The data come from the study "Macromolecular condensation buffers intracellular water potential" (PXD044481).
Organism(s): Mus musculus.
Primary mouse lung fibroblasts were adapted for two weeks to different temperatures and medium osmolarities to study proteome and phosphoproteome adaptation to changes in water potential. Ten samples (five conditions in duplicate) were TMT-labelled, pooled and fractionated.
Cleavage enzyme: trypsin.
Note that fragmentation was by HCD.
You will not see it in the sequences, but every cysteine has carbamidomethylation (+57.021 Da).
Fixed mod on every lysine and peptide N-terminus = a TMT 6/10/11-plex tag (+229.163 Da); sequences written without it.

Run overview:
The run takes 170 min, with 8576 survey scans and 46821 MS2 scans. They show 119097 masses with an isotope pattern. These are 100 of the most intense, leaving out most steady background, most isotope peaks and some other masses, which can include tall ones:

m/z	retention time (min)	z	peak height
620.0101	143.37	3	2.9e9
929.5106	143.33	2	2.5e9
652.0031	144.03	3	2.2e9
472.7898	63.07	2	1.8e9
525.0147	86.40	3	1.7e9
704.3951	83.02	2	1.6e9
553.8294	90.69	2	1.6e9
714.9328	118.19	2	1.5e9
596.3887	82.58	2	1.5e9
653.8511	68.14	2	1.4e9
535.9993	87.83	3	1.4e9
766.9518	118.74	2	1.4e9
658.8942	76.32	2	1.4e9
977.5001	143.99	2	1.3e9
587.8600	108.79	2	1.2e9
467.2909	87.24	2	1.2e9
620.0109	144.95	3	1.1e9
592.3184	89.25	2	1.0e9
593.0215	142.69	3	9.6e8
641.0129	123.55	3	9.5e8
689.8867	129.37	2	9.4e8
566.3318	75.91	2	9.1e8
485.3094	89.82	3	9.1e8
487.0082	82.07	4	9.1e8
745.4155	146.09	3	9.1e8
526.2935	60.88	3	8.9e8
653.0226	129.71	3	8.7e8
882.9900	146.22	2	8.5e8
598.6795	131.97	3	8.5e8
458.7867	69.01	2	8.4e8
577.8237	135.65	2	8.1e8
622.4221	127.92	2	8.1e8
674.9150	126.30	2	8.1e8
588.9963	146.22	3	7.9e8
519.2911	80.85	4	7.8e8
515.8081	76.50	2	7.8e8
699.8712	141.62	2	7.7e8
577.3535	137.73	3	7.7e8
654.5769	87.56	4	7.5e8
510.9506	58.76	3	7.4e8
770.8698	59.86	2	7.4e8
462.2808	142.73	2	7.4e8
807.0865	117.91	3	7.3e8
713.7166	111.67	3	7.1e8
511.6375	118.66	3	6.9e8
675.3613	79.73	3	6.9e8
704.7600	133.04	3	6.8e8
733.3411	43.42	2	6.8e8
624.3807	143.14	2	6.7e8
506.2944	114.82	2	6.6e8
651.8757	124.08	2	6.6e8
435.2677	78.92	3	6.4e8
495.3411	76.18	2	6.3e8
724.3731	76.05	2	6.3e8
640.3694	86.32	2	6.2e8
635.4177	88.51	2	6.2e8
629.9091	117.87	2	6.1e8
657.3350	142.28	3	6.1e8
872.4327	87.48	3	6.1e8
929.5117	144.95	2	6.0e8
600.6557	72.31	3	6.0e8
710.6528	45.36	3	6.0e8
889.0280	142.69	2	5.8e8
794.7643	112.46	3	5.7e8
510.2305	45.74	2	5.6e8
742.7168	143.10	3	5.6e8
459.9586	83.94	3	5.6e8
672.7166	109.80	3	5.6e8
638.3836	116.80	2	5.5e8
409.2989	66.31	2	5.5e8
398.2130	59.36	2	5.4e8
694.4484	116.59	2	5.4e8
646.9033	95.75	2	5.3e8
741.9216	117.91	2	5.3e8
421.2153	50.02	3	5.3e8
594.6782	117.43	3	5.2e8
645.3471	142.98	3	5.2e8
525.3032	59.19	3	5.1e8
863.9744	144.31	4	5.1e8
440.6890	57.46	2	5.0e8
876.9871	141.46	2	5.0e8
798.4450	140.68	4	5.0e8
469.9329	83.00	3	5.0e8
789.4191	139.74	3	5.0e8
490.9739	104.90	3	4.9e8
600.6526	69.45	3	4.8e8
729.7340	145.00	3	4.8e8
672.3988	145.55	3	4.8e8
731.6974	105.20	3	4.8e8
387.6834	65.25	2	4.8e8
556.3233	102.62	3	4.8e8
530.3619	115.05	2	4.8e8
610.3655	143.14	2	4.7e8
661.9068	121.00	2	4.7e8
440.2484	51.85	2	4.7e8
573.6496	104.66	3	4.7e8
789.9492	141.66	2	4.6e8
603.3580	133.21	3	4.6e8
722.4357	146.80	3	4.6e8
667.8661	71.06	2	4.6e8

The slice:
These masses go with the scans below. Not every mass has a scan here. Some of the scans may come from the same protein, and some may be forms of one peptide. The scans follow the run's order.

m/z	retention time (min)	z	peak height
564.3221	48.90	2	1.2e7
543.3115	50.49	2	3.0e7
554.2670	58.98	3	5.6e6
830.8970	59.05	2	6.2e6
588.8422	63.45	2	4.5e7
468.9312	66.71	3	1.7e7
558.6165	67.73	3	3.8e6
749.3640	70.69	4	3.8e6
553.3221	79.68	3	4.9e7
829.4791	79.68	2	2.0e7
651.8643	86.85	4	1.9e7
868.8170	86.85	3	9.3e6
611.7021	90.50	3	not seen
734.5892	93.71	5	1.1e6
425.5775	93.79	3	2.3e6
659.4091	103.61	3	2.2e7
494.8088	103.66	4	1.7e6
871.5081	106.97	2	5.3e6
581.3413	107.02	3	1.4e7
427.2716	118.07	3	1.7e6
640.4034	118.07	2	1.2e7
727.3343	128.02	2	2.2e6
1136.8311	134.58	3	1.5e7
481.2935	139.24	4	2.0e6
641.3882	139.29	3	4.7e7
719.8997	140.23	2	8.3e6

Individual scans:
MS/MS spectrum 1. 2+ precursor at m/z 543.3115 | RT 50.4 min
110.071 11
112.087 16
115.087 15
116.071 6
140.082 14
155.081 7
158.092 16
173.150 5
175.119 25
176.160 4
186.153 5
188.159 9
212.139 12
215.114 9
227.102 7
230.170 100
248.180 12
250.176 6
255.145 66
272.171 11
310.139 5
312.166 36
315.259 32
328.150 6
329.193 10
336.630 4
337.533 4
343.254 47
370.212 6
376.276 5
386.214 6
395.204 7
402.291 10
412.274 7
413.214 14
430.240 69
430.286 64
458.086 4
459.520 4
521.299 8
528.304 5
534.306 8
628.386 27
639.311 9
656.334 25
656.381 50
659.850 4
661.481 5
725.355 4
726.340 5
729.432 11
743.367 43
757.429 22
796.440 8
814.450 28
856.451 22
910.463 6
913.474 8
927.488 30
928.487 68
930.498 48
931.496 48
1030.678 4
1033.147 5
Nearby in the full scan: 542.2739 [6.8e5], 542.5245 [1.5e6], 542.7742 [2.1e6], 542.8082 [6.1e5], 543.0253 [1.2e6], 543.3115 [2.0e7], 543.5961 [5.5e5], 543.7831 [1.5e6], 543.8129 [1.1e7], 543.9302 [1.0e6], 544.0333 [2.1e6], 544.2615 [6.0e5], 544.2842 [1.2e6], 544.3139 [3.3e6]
Fragment assignments:
- 175.119: y1
- 272.171: y2
- 329.193: y3
- 430.240: y4
- 656.334: y6
- 743.367: y7
- 343.254: b1
- 430.286: b2
- 656.381: b4
- 757.429: b5
- 814.450: b6
- 158.092: y1-NH3
- 255.145: y2-NH3
- 312.166: y3-NH3
- 413.214: y4-NH3
- 639.311: y6-NH3
- 725.355: y7-H2O
- 726.340: y7-NH3
- 412.274: b2-H2O
- 796.440: b6-H2O
- 315.259: a1
- 402.291: a2
- 628.386: a4
- 729.432: a5
- 534.306: precursor-H2O^2
- 155.081: internal GP
- 227.102: internal PE
- 310.139: internal PET-H2O
- 328.150: internal PET
- 112.087: imm R-NH3
- 230.170: cleaved tag
Rank 1: LSPETGPR
Confidence: 99%
Competing matches: none close
Source protein: Plexin-A1 (Plxna1, P70206)

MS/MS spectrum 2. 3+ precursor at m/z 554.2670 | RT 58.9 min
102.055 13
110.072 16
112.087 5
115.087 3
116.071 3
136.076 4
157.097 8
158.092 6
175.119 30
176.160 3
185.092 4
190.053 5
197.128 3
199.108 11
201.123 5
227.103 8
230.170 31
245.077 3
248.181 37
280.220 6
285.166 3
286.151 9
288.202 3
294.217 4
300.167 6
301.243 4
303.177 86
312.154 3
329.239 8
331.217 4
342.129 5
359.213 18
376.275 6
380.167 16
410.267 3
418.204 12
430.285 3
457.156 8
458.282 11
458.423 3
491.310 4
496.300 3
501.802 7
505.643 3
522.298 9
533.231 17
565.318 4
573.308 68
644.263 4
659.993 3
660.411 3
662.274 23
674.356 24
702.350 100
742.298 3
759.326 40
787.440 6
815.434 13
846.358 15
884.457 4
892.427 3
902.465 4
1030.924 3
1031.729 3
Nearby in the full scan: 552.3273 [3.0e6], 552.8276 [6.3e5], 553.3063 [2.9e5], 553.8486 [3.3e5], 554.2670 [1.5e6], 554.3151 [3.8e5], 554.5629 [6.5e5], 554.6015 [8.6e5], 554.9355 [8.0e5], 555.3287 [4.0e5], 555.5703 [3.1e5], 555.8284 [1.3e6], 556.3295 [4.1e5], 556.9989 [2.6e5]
Fragment assignments:
- 175.119: y1
- 303.177: y2
- 418.204: y3
- 533.231: y4
- 662.274: y5
- 759.326: y6
- 380.167: y6^2
- 846.358: y7
- 359.213: b1
- 458.282: b2
- 573.308: b3
- 702.350: b4
- 815.434: b5
- 902.465: b6
- 158.092: y1-NH3
- 285.166: y2-H2O
- 286.151: y2-NH3
- 644.263: y5-H2O
- 742.298: y6-NH3
- 884.457: b6-H2O
- 331.217: a1
- 430.285: a2
- 674.356: a4
- 787.440: a5
- 157.097: internal SP-CO
- 185.092: internal SP
- 199.108: internal PE-CO
- 201.123: internal IS
- 227.103: internal PE
- 245.077: internal DE
- 342.129: internal PED
- 457.156: internal PEDD
- 102.055: imm E
- 112.087: imm R-NH3
- 230.170: cleaved tag
Rank 1: EVDEISPEDDQR
Confidence: 99%
Competing matches: none close
Source protein: RNA-binding protein 15 (Rbm15, Q0VBL3)

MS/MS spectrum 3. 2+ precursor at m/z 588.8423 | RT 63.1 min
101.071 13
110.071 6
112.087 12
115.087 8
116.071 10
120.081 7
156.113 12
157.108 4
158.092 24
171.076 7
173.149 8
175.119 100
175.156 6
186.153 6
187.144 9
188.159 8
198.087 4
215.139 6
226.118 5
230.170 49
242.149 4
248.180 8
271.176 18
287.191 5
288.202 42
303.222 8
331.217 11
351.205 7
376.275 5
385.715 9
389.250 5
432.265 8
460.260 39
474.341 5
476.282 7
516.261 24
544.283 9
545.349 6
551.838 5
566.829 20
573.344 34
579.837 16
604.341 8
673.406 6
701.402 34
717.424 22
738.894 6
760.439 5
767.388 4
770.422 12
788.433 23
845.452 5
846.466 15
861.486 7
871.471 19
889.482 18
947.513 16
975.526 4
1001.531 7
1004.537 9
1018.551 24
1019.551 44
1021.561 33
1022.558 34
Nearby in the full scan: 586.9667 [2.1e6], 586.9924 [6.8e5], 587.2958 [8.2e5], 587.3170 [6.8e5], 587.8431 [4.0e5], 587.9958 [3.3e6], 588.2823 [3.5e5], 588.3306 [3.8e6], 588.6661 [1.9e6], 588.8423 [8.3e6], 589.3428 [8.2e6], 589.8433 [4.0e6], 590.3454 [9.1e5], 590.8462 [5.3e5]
Fragment assignments:
- 175.119: y1
- 288.202: y2
- 389.250: y3
- 476.282: y4
- 604.341: y5
- 717.424: y6
- 846.466: y7
- 331.217: b1
- 460.260: b2
- 573.344: b3
- 701.402: b4
- 788.433: b5
- 889.482: b6
- 157.108: y1-H2O
- 158.092: y1-NH3
- 271.176: y2-NH3
- 770.422: b5-H2O
- 871.471: b6-H2O
- 303.222: a1
- 432.265: a2
- 545.349: a3
- 673.406: a4
- 760.439: a5
- 861.486: a6
- 579.837: precursor-H2O^2
- 187.144: internal TL-CO
- 215.139: internal TL
- 242.149: internal LQ
- 101.071: imm Q
- 112.087: imm R-NH3
- 230.170: cleaved tag
Rank 1: TELQSTLR
Confidence: 99%
Competing matches: none close
Source protein: Oxysterol-binding protein 1 (Osbp, Q3B7Z2)

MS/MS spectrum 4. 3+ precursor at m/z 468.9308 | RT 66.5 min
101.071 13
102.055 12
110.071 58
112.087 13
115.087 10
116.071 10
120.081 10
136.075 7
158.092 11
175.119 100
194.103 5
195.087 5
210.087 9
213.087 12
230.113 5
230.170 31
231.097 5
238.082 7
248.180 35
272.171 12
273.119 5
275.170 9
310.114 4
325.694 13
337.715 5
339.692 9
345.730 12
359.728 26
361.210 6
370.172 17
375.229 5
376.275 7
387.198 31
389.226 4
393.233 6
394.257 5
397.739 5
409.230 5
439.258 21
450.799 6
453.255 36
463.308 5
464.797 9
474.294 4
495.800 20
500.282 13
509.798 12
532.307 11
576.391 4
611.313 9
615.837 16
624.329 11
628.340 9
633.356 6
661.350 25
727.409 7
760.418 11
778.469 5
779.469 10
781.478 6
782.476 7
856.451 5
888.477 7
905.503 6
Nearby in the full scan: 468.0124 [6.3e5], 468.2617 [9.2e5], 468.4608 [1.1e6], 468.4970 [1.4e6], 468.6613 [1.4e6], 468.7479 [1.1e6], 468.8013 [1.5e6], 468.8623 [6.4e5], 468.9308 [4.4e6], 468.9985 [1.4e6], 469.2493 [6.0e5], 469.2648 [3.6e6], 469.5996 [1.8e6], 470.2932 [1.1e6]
Fragment assignments:
- 175.119: y1
- 387.198: y3
- 194.103: y3^2
- 500.282: y4
- 628.340: y5
- 727.409: y6
- 856.451: y7
- 393.233: b1
- 275.170: b2^2
- 339.692: b3^2
- 389.226: b4^2
- 905.503: b5
- 453.255: b5^2
- 509.798: b6^2
- 615.837: b8^2
- 158.092: y1-NH3
- 273.119: y2-NH3
- 370.172: y3-NH3
- 611.313: y5-NH3
- 532.307: b2-NH3
- 661.350: b3-NH3
- 760.418: b4-NH3
- 888.477: b5-NH3
- 213.087: internal PD
- 101.071: imm Q
- 102.055: imm E
- 112.087: imm R-NH3
- 136.075: imm Y
- 230.170: cleaved tag
Rank 1: YREVQLPDR
Confidence: 99%
Competing matches: none close
Source protein: Insulin-degrading enzyme (Ide, Q8CGB9)

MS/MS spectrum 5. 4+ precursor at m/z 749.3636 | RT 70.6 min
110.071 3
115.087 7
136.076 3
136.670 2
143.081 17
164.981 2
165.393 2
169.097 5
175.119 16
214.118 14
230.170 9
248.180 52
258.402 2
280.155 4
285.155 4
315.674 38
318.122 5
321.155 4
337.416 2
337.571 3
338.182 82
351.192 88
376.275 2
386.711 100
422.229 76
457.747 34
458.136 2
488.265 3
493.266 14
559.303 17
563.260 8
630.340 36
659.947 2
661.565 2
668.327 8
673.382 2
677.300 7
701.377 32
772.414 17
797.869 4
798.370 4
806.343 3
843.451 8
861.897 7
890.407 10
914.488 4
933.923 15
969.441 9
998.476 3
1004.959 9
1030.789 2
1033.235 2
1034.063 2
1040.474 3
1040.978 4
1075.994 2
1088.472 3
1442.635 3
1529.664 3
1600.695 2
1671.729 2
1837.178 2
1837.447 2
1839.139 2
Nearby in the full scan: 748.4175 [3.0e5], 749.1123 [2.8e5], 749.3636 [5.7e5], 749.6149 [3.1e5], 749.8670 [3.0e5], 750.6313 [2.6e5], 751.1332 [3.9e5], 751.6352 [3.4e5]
Fragment assignments:
- 175.119: y1
- 1040.978: y15^2
- 630.340: b3
- 315.674: b3^2
- 843.451: b5
- 422.229: b5^2
- 914.488: b6
- 457.747: b6^2
- 285.155: internal VNA
- 110.071: imm H
- 230.170: cleaved tag
Rank 1: DREVNAVDSEHEKNVMNDAWR with a sodium ion in place of a proton (+21.982 Da) (unlocalised)
Confidence: 40%
Competing matches: something unlisted, 60%
Source protein: Insulin-degrading enzyme (Ide, Q8CGB9), if the peptide is right

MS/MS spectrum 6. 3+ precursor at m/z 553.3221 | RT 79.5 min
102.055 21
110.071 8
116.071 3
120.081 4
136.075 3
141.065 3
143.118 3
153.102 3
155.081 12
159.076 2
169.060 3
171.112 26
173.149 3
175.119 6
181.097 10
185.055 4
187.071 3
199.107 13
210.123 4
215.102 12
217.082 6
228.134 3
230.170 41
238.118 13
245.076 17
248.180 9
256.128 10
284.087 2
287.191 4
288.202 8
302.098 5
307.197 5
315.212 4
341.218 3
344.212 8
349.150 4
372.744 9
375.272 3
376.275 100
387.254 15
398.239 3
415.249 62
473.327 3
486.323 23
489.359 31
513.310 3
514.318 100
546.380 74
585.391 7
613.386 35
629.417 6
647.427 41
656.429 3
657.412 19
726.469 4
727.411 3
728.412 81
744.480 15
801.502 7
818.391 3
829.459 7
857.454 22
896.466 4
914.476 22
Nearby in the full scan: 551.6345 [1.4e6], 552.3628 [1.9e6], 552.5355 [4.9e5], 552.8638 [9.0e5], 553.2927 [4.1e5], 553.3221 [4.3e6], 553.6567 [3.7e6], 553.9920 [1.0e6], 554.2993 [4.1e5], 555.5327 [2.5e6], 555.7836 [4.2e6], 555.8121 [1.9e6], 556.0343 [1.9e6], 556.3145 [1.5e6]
Fragment assignments:
- 376.275: y1
- 489.359: y2
- 546.380: y3
- 647.427: y4
- 744.480: y5
- 372.744: y5^2
- 801.502: y6
- 287.191: b1
- 344.212: b2
- 415.249: b3
- 514.318: b4
- 613.386: b5
- 728.412: b6
- 857.454: b7
- 914.476: b8
- 629.417: y4-H2O
- 315.212: y4-H2O^2
- 726.469: y5-H2O
- 896.466: b8-H2O
- 387.254: a3
- 486.323: a4
- 585.391: a5
- 829.459: a7
- 141.065: internal TG-H2O
- 143.118: internal AV-CO
- 155.081: internal GP
- 159.076: internal TG
- 169.060: internal EG-H2O
- 171.112: internal AV
- 181.097: internal PT-H2O
- 187.071: internal EG
- 199.107: internal PT
- 215.102: internal VD
- 217.082: internal DE-CO
- 228.134: internal GAV
- 238.118: internal GPT-H2O
- 245.076: internal DE
- 256.128: internal GPT
- 284.087: internal DEG-H2O
- 302.098: internal DEG
- 102.055: imm E
- 230.170: cleaved tag
Rank 1: GGAVVDEGPTGIK
Confidence: 99%
Competing matches: none close
Source protein: Monocarboxylate transporter 4 (Slc16a3, P57787)

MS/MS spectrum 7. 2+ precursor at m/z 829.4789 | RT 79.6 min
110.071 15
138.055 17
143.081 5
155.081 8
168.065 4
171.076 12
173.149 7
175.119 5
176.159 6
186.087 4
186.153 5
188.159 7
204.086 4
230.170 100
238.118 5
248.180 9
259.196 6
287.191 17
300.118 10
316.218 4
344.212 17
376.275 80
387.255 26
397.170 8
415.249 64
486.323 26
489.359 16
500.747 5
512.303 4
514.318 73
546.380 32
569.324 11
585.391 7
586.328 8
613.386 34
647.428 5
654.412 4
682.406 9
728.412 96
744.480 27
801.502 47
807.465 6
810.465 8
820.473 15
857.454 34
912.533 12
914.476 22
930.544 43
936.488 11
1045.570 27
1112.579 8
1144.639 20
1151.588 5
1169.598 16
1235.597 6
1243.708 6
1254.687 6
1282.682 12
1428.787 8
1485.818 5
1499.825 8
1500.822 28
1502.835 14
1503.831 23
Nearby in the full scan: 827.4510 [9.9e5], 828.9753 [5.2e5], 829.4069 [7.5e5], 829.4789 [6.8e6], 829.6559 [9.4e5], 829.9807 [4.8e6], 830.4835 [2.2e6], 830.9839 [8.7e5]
The same neutral mass as scan 6, at another charge and at about the same time. The peaks in common include that scan's b7, b8, y1, y2, y3, y4, y5 and y6.
Fragment assignments:
- 376.275: y1
- 489.359: y2
- 546.380: y3
- 647.428: y4
- 744.480: y5
- 801.502: y6
- 930.544: y7
- 1045.570: y8
- 1144.639: y9
- 1243.708: y10
- 287.191: b1
- 344.212: b2
- 415.249: b3
- 514.318: b4
- 613.386: b5
- 728.412: b6
- 857.454: b7
- 914.476: b8
- 1112.579: b10
- 1169.598: b11
- 1282.682: b12
- 912.533: y7-H2O
- 1151.588: b11-H2O
- 259.196: a1
- 316.218: a2
- 387.255: a3
- 486.323: a4
- 585.391: a5
- 1254.687: a12
- 820.473: precursor-H2O^2
- 155.081: internal GP
- 230.170: cleaved tag
Rank 1: GGAVVDEGPTGIK
Confidence: 99%
Competing matches: none close
Source protein: Monocarboxylate transporter 4 (Slc16a3, P57787)

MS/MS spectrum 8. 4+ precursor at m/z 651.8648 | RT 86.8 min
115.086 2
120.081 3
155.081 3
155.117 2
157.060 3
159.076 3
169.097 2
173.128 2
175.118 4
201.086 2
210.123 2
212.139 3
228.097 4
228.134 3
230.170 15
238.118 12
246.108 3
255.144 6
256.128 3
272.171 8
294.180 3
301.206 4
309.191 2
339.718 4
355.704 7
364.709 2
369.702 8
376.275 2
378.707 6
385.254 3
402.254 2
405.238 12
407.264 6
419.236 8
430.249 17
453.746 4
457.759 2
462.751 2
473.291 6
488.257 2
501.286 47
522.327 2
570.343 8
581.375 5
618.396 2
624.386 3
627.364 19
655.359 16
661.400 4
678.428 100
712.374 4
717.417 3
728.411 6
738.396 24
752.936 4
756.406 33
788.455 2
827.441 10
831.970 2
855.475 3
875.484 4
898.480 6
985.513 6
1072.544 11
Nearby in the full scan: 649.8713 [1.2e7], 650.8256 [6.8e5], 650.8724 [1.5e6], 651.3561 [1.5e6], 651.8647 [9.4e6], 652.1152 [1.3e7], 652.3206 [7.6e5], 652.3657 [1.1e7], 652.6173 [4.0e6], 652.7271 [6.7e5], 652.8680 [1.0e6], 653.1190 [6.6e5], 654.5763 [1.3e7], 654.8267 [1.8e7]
Fragment assignments:
- 175.118: y1
- 272.171: y2
- 385.254: y3
- 581.375: y5
- 678.428: y6
- 339.718: y6^2
- 624.386: y9^2
- 717.417: y11^2
- 752.936: y12^2
- 788.455: y13^2
- 831.970: y14^2
- 875.484: y15^2
- 301.206: b1
- 430.249: b2
- 501.286: b3
- 655.359: b5
- 756.406: b6
- 855.475: b7
- 255.144: y2-NH3
- 661.400: y6-NH3
- 738.396: b6-H2O
- 402.254: a2
- 473.291: a3
- 627.364: a5
- 728.411: a6
- 155.081: internal PG
- 159.076: internal GT
- 169.097: internal AP
- 201.086: internal EA
- 228.097: internal SSA-H2O
- 238.118: internal PGT-H2O
- 246.108: internal SSA
- 256.128: internal PGT
- 294.180: internal PPV
- 407.264: internal PPVL
- 570.343: internal PKD
- 230.170: cleaved tag
Rank 1: AEAPGTVSSAAEGPKDPPVLPR
Confidence: 99%
Competing matches: none close
Source protein: NudC domain-containing protein 3 (Nudcd3, Q8R1N4)

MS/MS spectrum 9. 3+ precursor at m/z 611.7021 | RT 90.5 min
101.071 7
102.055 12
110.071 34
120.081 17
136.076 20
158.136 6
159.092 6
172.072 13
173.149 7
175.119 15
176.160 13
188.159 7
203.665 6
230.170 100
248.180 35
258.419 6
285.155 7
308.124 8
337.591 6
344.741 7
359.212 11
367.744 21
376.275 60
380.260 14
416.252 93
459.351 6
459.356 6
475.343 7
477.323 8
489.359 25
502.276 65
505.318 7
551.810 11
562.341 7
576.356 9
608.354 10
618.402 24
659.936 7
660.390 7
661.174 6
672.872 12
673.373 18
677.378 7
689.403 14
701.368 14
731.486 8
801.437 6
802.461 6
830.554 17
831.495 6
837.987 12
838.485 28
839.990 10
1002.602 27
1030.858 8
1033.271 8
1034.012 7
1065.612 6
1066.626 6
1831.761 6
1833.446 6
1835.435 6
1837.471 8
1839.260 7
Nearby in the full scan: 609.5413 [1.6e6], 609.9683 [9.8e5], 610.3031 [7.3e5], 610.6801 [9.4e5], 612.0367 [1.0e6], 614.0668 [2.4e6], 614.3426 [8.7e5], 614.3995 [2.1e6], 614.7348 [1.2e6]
Fragment assignments:
- 376.275: y1
- 489.359: y2
- 618.402: y3
- 731.486: y4
- 830.554: y5
- 1002.602: y7
- 359.212: b1
- 831.495: b3
- 416.252: b3^2
- 502.276: b5^2
- 551.810: b6^2
- 608.354: b7^2
- 672.872: b8^2
- 102.055: imm E
- 230.170: cleaved tag
- 673.373: b8^2 iso1
Rank 1: EKN[Deamidated]GDVIELK
Confidence: 99%
Competing matches: none close
Source protein: Tyrosine-protein phosphatase non-receptor type 11 (Ptpn11, P35235)

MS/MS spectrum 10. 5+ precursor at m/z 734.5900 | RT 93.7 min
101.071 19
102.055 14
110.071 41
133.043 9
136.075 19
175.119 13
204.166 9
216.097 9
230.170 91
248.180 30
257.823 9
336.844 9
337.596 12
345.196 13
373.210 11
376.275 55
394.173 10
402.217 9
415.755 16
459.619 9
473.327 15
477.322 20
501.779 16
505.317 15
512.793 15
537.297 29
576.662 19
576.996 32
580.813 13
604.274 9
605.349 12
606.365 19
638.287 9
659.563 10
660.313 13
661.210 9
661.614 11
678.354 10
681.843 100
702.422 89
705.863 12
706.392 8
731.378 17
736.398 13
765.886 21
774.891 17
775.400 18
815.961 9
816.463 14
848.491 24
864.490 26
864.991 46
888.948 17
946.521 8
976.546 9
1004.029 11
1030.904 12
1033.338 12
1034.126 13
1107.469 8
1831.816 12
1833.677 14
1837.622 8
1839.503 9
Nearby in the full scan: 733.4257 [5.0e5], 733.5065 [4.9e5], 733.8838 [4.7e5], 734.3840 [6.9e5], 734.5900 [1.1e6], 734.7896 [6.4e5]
Fragment assignments:
- 376.275: y1
- 477.322: y2
- 606.365: y3
- 848.491: y5
- 976.546: y6
- 373.210: b5^2
- 501.779: b8^2
- 537.297: b9^2
- 580.813: b10^2
- 681.843: b12^2
- 731.378: b13^2
- 774.891: b14^2
- 888.948: b16^2
- 765.886: b14-H2O^2
- 216.097: internal SGA
- 101.071: imm Q
- 102.055: imm E
- 110.071: imm H
- 136.075: imm Y
- 230.170: cleaved tag
Rank 1: RTGSNISGASSDVSLDEQYKHQLEETK via the M+2 peak
Confidence: 95%
Competing matches: none close
Source protein: Oxysterol-binding protein 1 (Osbp, Q3B7Z2)

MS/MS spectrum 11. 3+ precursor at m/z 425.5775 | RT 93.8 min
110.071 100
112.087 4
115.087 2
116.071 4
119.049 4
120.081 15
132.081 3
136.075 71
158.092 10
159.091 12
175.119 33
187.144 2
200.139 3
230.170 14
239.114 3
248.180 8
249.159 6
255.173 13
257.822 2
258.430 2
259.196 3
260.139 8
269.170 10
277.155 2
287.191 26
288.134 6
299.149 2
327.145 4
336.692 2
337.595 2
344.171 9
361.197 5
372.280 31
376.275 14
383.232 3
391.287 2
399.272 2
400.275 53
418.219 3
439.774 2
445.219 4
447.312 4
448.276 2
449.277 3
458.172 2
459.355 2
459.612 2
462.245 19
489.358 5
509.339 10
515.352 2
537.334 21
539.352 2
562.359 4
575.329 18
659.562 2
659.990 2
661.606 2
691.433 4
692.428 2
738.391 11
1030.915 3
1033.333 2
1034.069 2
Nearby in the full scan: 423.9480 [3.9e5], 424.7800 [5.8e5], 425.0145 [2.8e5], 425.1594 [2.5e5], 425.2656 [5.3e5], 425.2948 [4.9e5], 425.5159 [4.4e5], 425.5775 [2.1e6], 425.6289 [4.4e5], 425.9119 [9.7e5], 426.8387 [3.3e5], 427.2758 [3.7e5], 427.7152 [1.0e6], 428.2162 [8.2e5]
Fragment assignments:
- 175.119: y1
- 361.197: y2
- 462.245: y3
- 575.329: y4
- 738.391: y5
- 287.191: b1
- 400.275: b2
- 537.334: b3
- 269.170: b3^2
- 158.092: y1-NH3
- 344.171: y2-NH3
- 445.219: y3-NH3
- 259.196: a1
- 372.280: a2
- 509.339: a3
- 249.159: internal YI-CO
- 260.139: internal TW-CO
- 277.155: internal YI
- 288.134: internal TW
- 110.071: imm H
- 112.087: imm R-NH3
- 136.075: imm Y
- 159.091: imm W
- 230.170: cleaved tag
Rank 1: GIHYITWR
Confidence: 99%
Competing matches: none close
Source protein: EGF domain-specific O-linked N-acetylglucosamine transferase (Eogt, Q8BYW9)

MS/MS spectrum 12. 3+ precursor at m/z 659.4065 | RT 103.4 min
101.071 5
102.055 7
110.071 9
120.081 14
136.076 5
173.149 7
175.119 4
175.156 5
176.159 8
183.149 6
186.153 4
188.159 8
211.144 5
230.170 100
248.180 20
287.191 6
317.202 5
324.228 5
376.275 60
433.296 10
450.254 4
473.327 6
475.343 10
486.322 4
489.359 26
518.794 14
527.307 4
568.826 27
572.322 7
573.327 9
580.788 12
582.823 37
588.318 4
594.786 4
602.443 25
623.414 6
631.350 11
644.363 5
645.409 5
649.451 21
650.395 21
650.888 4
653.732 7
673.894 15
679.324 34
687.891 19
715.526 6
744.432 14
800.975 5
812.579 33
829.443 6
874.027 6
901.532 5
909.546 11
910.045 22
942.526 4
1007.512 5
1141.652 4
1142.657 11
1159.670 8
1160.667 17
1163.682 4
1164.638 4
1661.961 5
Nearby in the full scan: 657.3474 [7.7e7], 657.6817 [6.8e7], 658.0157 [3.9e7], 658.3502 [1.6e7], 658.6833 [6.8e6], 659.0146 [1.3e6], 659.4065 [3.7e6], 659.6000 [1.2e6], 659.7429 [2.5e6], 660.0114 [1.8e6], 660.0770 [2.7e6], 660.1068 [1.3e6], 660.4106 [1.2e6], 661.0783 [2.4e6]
Fragment assignments:
- 376.275: y1
- 489.359: y2
- 602.443: y3
- 715.526: y4
- 812.579: y5
- 649.451: y7^2
- 287.191: b1
- 450.254: b2
- 679.324: b4
- 518.794: b5^2
- 1164.638: b6
- 582.823: b6^2
- 631.350: b7^2
- 687.891: b8^2
- 744.432: b9^2
- 800.975: b10^2
- 653.732: precursor-NH3^3
- 183.149: internal PI-CO
- 211.144: internal PI
- 324.228: internal PIL
- 486.322: internal KQ
- 101.071: imm Q
- 136.076: imm Y
- 230.170: cleaved tag
Rank 1: GYNDKQPILLK
Confidence: 99%
Competing matches: none close
Source protein: Insulin-degrading enzyme (Ide, Q8CGB9)

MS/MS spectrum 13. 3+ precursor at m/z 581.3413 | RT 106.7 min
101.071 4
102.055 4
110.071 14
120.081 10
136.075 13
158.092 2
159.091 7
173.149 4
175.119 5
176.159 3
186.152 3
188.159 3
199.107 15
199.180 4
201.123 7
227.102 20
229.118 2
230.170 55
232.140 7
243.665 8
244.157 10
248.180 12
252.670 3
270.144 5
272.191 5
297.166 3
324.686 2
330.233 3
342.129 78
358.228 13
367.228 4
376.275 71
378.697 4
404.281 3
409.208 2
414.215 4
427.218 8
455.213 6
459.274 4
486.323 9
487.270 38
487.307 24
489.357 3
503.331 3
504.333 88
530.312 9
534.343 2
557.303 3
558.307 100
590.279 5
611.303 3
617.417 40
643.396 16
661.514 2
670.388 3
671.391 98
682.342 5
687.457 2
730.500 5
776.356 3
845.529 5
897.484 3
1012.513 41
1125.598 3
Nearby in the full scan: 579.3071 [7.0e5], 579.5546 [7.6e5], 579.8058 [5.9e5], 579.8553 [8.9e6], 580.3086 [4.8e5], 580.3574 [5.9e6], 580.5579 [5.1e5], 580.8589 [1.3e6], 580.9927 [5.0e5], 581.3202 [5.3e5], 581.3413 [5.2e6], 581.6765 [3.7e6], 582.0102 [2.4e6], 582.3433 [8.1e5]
Fragment assignments:
- 376.275: y1
- 504.333: y2
- 252.670: y2^2
- 617.417: y3
- 730.500: y4
- 845.529: y5
- 358.228: b1
- 487.270: b2
- 558.307: b3
- 671.391: b4
- 897.484: b6
- 1012.513: b7
- 1125.598: b8
- 486.323: y2-H2O
- 487.307: y2-NH3
- 244.157: y2-NH3^2
- 330.233: a1
- 459.274: a2
- 530.312: a3
- 643.396: a4
- 199.107: internal PE-CO
- 201.123: internal DI-CO
- 227.102: internal PE
- 229.118: internal DI
- 342.129: internal PED
- 455.213: internal IPED
- 101.071: imm Q
- 102.055: imm E
- 230.170: cleaved tag
Rank 1: QEAIPEDIIQK
Confidence: 99%
Competing matches: none close
Source protein: Insulin-degrading enzyme (Ide, Q8CGB9)

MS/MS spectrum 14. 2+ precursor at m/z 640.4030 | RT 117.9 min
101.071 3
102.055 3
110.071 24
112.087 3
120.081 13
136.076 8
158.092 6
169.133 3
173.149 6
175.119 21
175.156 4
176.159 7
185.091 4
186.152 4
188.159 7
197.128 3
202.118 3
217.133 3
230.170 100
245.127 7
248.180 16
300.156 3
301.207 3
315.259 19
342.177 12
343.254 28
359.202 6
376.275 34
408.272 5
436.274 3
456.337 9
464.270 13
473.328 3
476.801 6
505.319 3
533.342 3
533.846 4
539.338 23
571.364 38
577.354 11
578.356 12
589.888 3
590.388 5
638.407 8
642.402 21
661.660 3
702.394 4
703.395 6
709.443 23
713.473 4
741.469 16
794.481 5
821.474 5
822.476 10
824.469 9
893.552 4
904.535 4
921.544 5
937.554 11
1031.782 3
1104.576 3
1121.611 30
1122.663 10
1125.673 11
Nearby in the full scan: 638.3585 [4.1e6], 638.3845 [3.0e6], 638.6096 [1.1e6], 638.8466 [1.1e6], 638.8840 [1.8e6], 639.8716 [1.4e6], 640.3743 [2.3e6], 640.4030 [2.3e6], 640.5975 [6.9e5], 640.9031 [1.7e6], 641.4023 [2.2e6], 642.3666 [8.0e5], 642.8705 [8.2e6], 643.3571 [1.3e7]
Fragment assignments:
- 376.275: y1
- 539.338: y2
- 638.407: y3
- 709.443: y4
- 824.469: y5
- 937.554: y6
- 343.254: b1
- 456.337: b2
- 571.364: b3
- 642.402: b4
- 741.469: b5
- 904.535: b6
- 315.259: a1
- 713.473: a5
- 300.156: internal LDA
- 136.076: imm Y
- 230.170: cleaved tag
Rank 1: LLDAVYK
Confidence: 85%
Competing matches: ILDAVYK, 10%
Leucine and isoleucine cannot be told apart here.
Source protein: Plexin-A1 (Plxna1, P70206) (or a close relative)

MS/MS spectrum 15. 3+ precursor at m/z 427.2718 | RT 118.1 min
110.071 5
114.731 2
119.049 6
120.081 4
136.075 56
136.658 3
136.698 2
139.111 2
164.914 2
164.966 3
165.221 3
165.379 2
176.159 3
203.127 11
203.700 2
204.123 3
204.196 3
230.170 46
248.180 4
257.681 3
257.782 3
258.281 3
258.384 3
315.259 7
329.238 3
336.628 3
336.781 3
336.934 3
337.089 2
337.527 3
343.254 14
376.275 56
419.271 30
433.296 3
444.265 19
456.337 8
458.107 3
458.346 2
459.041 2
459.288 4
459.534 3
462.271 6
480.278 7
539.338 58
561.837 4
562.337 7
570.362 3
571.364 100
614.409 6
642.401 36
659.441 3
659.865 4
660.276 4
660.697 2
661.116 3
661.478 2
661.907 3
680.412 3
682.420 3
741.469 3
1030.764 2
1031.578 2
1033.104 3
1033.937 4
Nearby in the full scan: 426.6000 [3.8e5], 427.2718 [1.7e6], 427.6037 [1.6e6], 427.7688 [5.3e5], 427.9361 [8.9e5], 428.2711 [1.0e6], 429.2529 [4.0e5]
The same neutral mass as scan 14, in a different charge state and at about the same time. Recurring here: that scan's b1, b2, b3, b4, b5, y1 and y2.
Fragment assignments:
- 376.275: y1
- 539.338: y2
- 343.254: b1
- 456.337: b2
- 571.364: b3
- 642.401: b4
- 741.469: b5
- 315.259: a1
- 614.409: a4
- 136.075: imm Y
- 230.170: cleaved tag
Rank 1: LLDAVYK
Confidence: 85%
Competing matches: ILDAVYK, 10%
Leucine and isoleucine cannot be told apart here.
Source protein: Plexin-A1 (Plxna1, P70206) (or a close relative)

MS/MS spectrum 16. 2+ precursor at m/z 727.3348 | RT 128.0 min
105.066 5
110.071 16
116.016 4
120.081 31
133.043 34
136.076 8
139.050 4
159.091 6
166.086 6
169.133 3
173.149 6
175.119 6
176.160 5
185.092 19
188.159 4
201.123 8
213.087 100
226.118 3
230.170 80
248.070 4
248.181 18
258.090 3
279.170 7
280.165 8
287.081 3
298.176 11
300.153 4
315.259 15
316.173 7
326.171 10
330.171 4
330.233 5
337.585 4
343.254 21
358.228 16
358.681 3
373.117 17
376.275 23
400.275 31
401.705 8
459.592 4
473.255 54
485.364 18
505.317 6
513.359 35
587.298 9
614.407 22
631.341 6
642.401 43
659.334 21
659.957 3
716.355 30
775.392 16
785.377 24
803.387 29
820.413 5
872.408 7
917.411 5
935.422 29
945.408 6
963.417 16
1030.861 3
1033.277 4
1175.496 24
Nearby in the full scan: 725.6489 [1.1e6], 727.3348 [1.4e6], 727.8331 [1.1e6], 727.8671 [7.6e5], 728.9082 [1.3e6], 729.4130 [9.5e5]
Fragment assignments:
- 166.086: y1
- 279.170: y2
- 358.228: b1
- 473.255: b2
- 659.334: b3
- 716.355: b4
- 803.387: b5
- 963.417: b6
- 1175.496: b8
- 785.377: b5-H2O
- 945.408: b6-H2O
- 330.233: a1
- 631.341: a3
- 775.392: a5
- 935.422: a6
- 326.171: internal PDI
- 373.117: internal CPD
- 120.081: imm F
- 133.043: imm C(cam)
- 159.091: imm W
- 230.170: cleaved tag
Rank 1: QDWGSCPDIF
Confidence: 99%
Competing matches: none close
Source protein: Oxysterol-binding protein 1 (Osbp, Q3B7Z2)

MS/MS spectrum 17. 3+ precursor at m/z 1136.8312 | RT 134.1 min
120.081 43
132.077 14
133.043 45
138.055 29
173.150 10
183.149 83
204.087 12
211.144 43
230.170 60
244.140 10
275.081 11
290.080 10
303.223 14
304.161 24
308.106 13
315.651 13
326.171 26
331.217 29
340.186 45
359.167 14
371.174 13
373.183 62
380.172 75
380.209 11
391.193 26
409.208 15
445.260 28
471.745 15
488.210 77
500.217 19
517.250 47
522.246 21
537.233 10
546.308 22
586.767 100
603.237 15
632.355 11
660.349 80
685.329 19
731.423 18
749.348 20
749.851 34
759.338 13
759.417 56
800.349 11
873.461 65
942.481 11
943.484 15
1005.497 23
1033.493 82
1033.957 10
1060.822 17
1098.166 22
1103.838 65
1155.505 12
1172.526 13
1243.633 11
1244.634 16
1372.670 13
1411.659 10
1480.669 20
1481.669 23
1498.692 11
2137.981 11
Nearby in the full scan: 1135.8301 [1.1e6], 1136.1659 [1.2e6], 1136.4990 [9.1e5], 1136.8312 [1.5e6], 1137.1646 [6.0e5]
Fragment assignments: nothing assigned
Rank 1: no confident match

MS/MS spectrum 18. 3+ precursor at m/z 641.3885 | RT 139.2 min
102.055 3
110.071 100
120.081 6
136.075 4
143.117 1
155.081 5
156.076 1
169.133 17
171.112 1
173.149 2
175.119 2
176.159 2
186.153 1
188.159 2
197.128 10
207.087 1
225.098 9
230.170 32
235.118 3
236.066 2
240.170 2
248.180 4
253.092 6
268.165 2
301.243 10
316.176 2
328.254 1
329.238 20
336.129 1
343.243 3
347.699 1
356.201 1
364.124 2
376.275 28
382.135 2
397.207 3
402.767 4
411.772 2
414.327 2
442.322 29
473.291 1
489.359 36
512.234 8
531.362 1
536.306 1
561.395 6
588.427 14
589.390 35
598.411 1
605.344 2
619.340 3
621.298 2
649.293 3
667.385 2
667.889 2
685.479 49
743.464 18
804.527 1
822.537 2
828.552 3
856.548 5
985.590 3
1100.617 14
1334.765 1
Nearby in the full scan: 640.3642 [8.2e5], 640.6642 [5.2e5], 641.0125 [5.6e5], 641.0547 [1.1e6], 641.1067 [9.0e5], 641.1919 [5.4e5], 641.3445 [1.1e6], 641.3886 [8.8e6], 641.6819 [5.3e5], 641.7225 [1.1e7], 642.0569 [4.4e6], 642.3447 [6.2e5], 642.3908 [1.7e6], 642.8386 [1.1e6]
Fragment assignments:
- 376.275: y1
- 489.359: y2
- 588.427: y3
- 685.479: y4
- 343.243: y4^2
- 822.537: y5
- 411.772: y5^2
- 667.385: y10^2
- 329.238: b1
- 442.322: b2
- 589.390: b3
- 743.464: b5
- 856.548: b6
- 985.590: b7
- 1100.617: b8
- 619.340: b9^2
- 301.243: a1
- 414.327: a2
- 561.395: a3
- 828.552: a6
- 143.117: internal GI-CO
- 155.081: internal PG
- 169.133: internal PV-CO
- 171.112: internal GI
- 197.128: internal PV
- 225.098: internal DH-CO
- 235.118: internal HP
- 253.092: internal DH
- 268.165: internal PGI
- 364.124: internal EDH-H2O
- 382.135: internal EDH
- 397.207: internal PGIE
- 512.234: internal PGIED
- 649.293: internal PGIEDH
- 102.055: imm E
- 110.071: imm H
- 120.081: imm F
- 230.170: cleaved tag
- 667.889: y10^2 iso1
Rank 1: VLFPGIEDHPVLK
Confidence: 99%
Competing matches: none close
Source protein: Plexin-A1 (Plxna1, P70206)

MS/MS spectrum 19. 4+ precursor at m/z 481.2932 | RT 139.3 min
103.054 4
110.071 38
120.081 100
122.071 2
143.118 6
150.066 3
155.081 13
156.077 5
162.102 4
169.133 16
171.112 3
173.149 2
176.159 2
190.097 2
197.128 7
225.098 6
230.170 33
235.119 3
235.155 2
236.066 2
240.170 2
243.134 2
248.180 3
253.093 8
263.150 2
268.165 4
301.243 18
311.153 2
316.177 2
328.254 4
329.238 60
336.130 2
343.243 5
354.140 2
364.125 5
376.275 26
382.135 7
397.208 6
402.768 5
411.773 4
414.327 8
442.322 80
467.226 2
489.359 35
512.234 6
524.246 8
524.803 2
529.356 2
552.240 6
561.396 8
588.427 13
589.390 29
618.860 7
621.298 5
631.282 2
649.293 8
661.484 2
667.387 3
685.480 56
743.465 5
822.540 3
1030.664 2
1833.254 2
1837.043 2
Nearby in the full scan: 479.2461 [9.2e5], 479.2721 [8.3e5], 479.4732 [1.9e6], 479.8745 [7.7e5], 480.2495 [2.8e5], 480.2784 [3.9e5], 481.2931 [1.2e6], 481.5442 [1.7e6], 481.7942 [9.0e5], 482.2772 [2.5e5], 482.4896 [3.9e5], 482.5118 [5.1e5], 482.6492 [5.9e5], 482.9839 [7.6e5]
Same neutral mass as scan 18, at another charge and at about the same time. Shared peaks include scan 18's y1, y2, y3, y4, y4^2, y5, y5^2 and y10^2.
Fragment assignments:
- 376.275: y1
- 489.359: y2
- 588.427: y3
- 685.480: y4
- 343.243: y4^2
- 822.540: y5
- 411.773: y5^2
- 618.860: y9^2
- 667.387: y10^2
- 329.238: b1
- 442.322: b2
- 589.390: b3
- 743.465: b5
- 524.803: y7-H2O^2
- 301.243: a1
- 414.327: a2
- 561.396: a3
- 143.118: internal GI-CO
- 155.081: internal PG
- 169.133: internal PV-CO
- 171.112: internal GI
- 197.128: internal PV
- 225.098: internal DH-CO
- 235.119: internal HP
- 243.134: internal IE
- 253.093: internal DH
- 268.165: internal PGI
- 364.125: internal EDH-H2O
- 382.135: internal EDH
- 397.208: internal PGIE
- 512.234: internal PGIED
- 649.293: internal PGIEDH
- 110.071: imm H
- 120.081: imm F
- 230.170: cleaved tag
Rank 1: VLFPGIEDHPVLK
Confidence: 99%
Competing matches: none close
Source protein: Plexin-A1 (Plxna1, P70206)

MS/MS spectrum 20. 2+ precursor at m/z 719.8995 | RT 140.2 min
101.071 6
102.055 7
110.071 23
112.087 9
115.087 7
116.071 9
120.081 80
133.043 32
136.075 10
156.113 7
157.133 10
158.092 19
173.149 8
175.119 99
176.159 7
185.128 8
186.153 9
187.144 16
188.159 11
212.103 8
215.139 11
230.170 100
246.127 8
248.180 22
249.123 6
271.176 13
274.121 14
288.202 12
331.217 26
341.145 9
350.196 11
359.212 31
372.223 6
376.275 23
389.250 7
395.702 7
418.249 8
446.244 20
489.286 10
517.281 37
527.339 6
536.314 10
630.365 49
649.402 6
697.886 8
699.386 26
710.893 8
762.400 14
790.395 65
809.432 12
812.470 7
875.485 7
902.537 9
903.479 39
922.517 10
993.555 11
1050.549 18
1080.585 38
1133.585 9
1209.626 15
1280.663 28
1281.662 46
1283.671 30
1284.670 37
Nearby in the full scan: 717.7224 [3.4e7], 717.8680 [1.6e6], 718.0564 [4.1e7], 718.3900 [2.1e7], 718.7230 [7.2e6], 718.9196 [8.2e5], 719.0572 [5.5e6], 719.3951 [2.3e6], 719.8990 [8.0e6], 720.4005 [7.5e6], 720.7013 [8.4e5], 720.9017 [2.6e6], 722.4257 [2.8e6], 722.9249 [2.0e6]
Fragment assignments:
- 175.119: y1
- 288.202: y2
- 389.250: y3
- 536.314: y4
- 649.402: y5
- 809.432: y6
- 922.517: y7
- 993.555: y8
- 1080.585: y9
- 359.212: b1
- 446.244: b2
- 517.281: b3
- 630.365: b4
- 790.395: b5
- 903.479: b6
- 1050.549: b7
- 158.092: y1-NH3
- 271.176: y2-NH3
- 372.223: y3-NH3
- 1133.585: b8-H2O
- 331.217: a1
- 418.249: a2
- 489.286: a3
- 762.400: a5
- 875.485: a6
- 710.893: precursor-H2O^2
- 157.133: internal AL-CO
- 185.128: internal AL
- 187.144: internal TL-CO
- 215.139: internal TL
- 246.127: internal LC-CO
- 249.123: internal FT
- 274.121: internal LC
- 102.055: imm E
- 112.087: imm R-NH3
- 120.081: imm F
- 133.043: imm C(cam)
- 230.170: cleaved tag
Rank 1: ESALCLFTLR
Confidence: 99%
Competing matches: none close
Source protein: Plexin-A1 (Plxna1, P70206)

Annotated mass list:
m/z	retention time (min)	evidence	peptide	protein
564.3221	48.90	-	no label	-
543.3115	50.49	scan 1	LSPETGPR	Plxna1
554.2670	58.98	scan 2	EVDEISPEDDQR	Rbm15
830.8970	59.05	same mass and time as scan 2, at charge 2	EVDEISPEDDQR	Rbm15
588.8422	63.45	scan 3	TELQSTLR	Osbp
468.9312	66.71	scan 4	YREVQLPDR	Ide
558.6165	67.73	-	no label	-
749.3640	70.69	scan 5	DREVNAVDSEHEKNVMNDAWR, carrying a sodium ion in place of a proton (+21.982 Da) at an undetermined site (only a guess)	Ide, if the peptide is right
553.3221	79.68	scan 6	GGAVVDEGPTGIK	Slc16a3
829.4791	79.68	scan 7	GGAVVDEGPTGIK	Slc16a3
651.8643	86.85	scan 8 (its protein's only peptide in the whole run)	AEAPGTVSSAAEGPKDPPVLPR	Nudcd3 (rests on one peptide)
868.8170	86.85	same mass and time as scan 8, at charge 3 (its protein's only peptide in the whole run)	AEAPGTVSSAAEGPKDPPVLPR	Nudcd3 (rests on one peptide)
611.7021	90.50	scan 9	EKN[Deamidated]GDVIELK	Ptpn11
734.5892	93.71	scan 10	RTGSNISGASSDVSLDEQYKHQLEETK via the M+2 peak	Osbp
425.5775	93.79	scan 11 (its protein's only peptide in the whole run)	GIHYITWR	Eogt (rests on one peptide)
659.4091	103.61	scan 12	GYNDKQPILLK	Ide
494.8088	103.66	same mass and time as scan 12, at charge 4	GYNDKQPILLK	Ide
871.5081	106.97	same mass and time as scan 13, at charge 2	QEAIPEDIIQK	Ide
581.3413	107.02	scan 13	QEAIPEDIIQK	Ide
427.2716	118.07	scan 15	LLDAVYK	Plxna1 (or a close relative)
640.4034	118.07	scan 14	LLDAVYK	Plxna1 (or a close relative)
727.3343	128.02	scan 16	QDWGSCPDIF	Osbp
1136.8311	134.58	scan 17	no label	-
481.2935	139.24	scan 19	VLFPGIEDHPVLK	Plxna1
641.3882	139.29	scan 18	VLFPGIEDHPVLK	Plxna1
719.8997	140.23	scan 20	ESALCLFTLR	Plxna1

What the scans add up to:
- Scans 1, 14, 15, 18, 19 and 20: 4 peptides of Plexin-A1 (Plxna1, P70206). These scans cover residues 352-361, 867-874, 1329-1341 and 1533-1539 of its 1894 residues. 1 of the peptides could also come from a close relative.
- Scans 3, 10 and 16: 3 peptides of Oxysterol-binding protein 1 (Osbp, Q3B7Z2). These scans cover residues 203-210, 374-400 and 796-805 of its 805 residues.
- Scans 4, 12 and 13: 3 peptides of Insulin-degrading enzyme (Ide, Q8CGB9). These scans cover residues 502-512, 633-643 and 766-774 of its 1019 residues. Scan 5 may belong here too.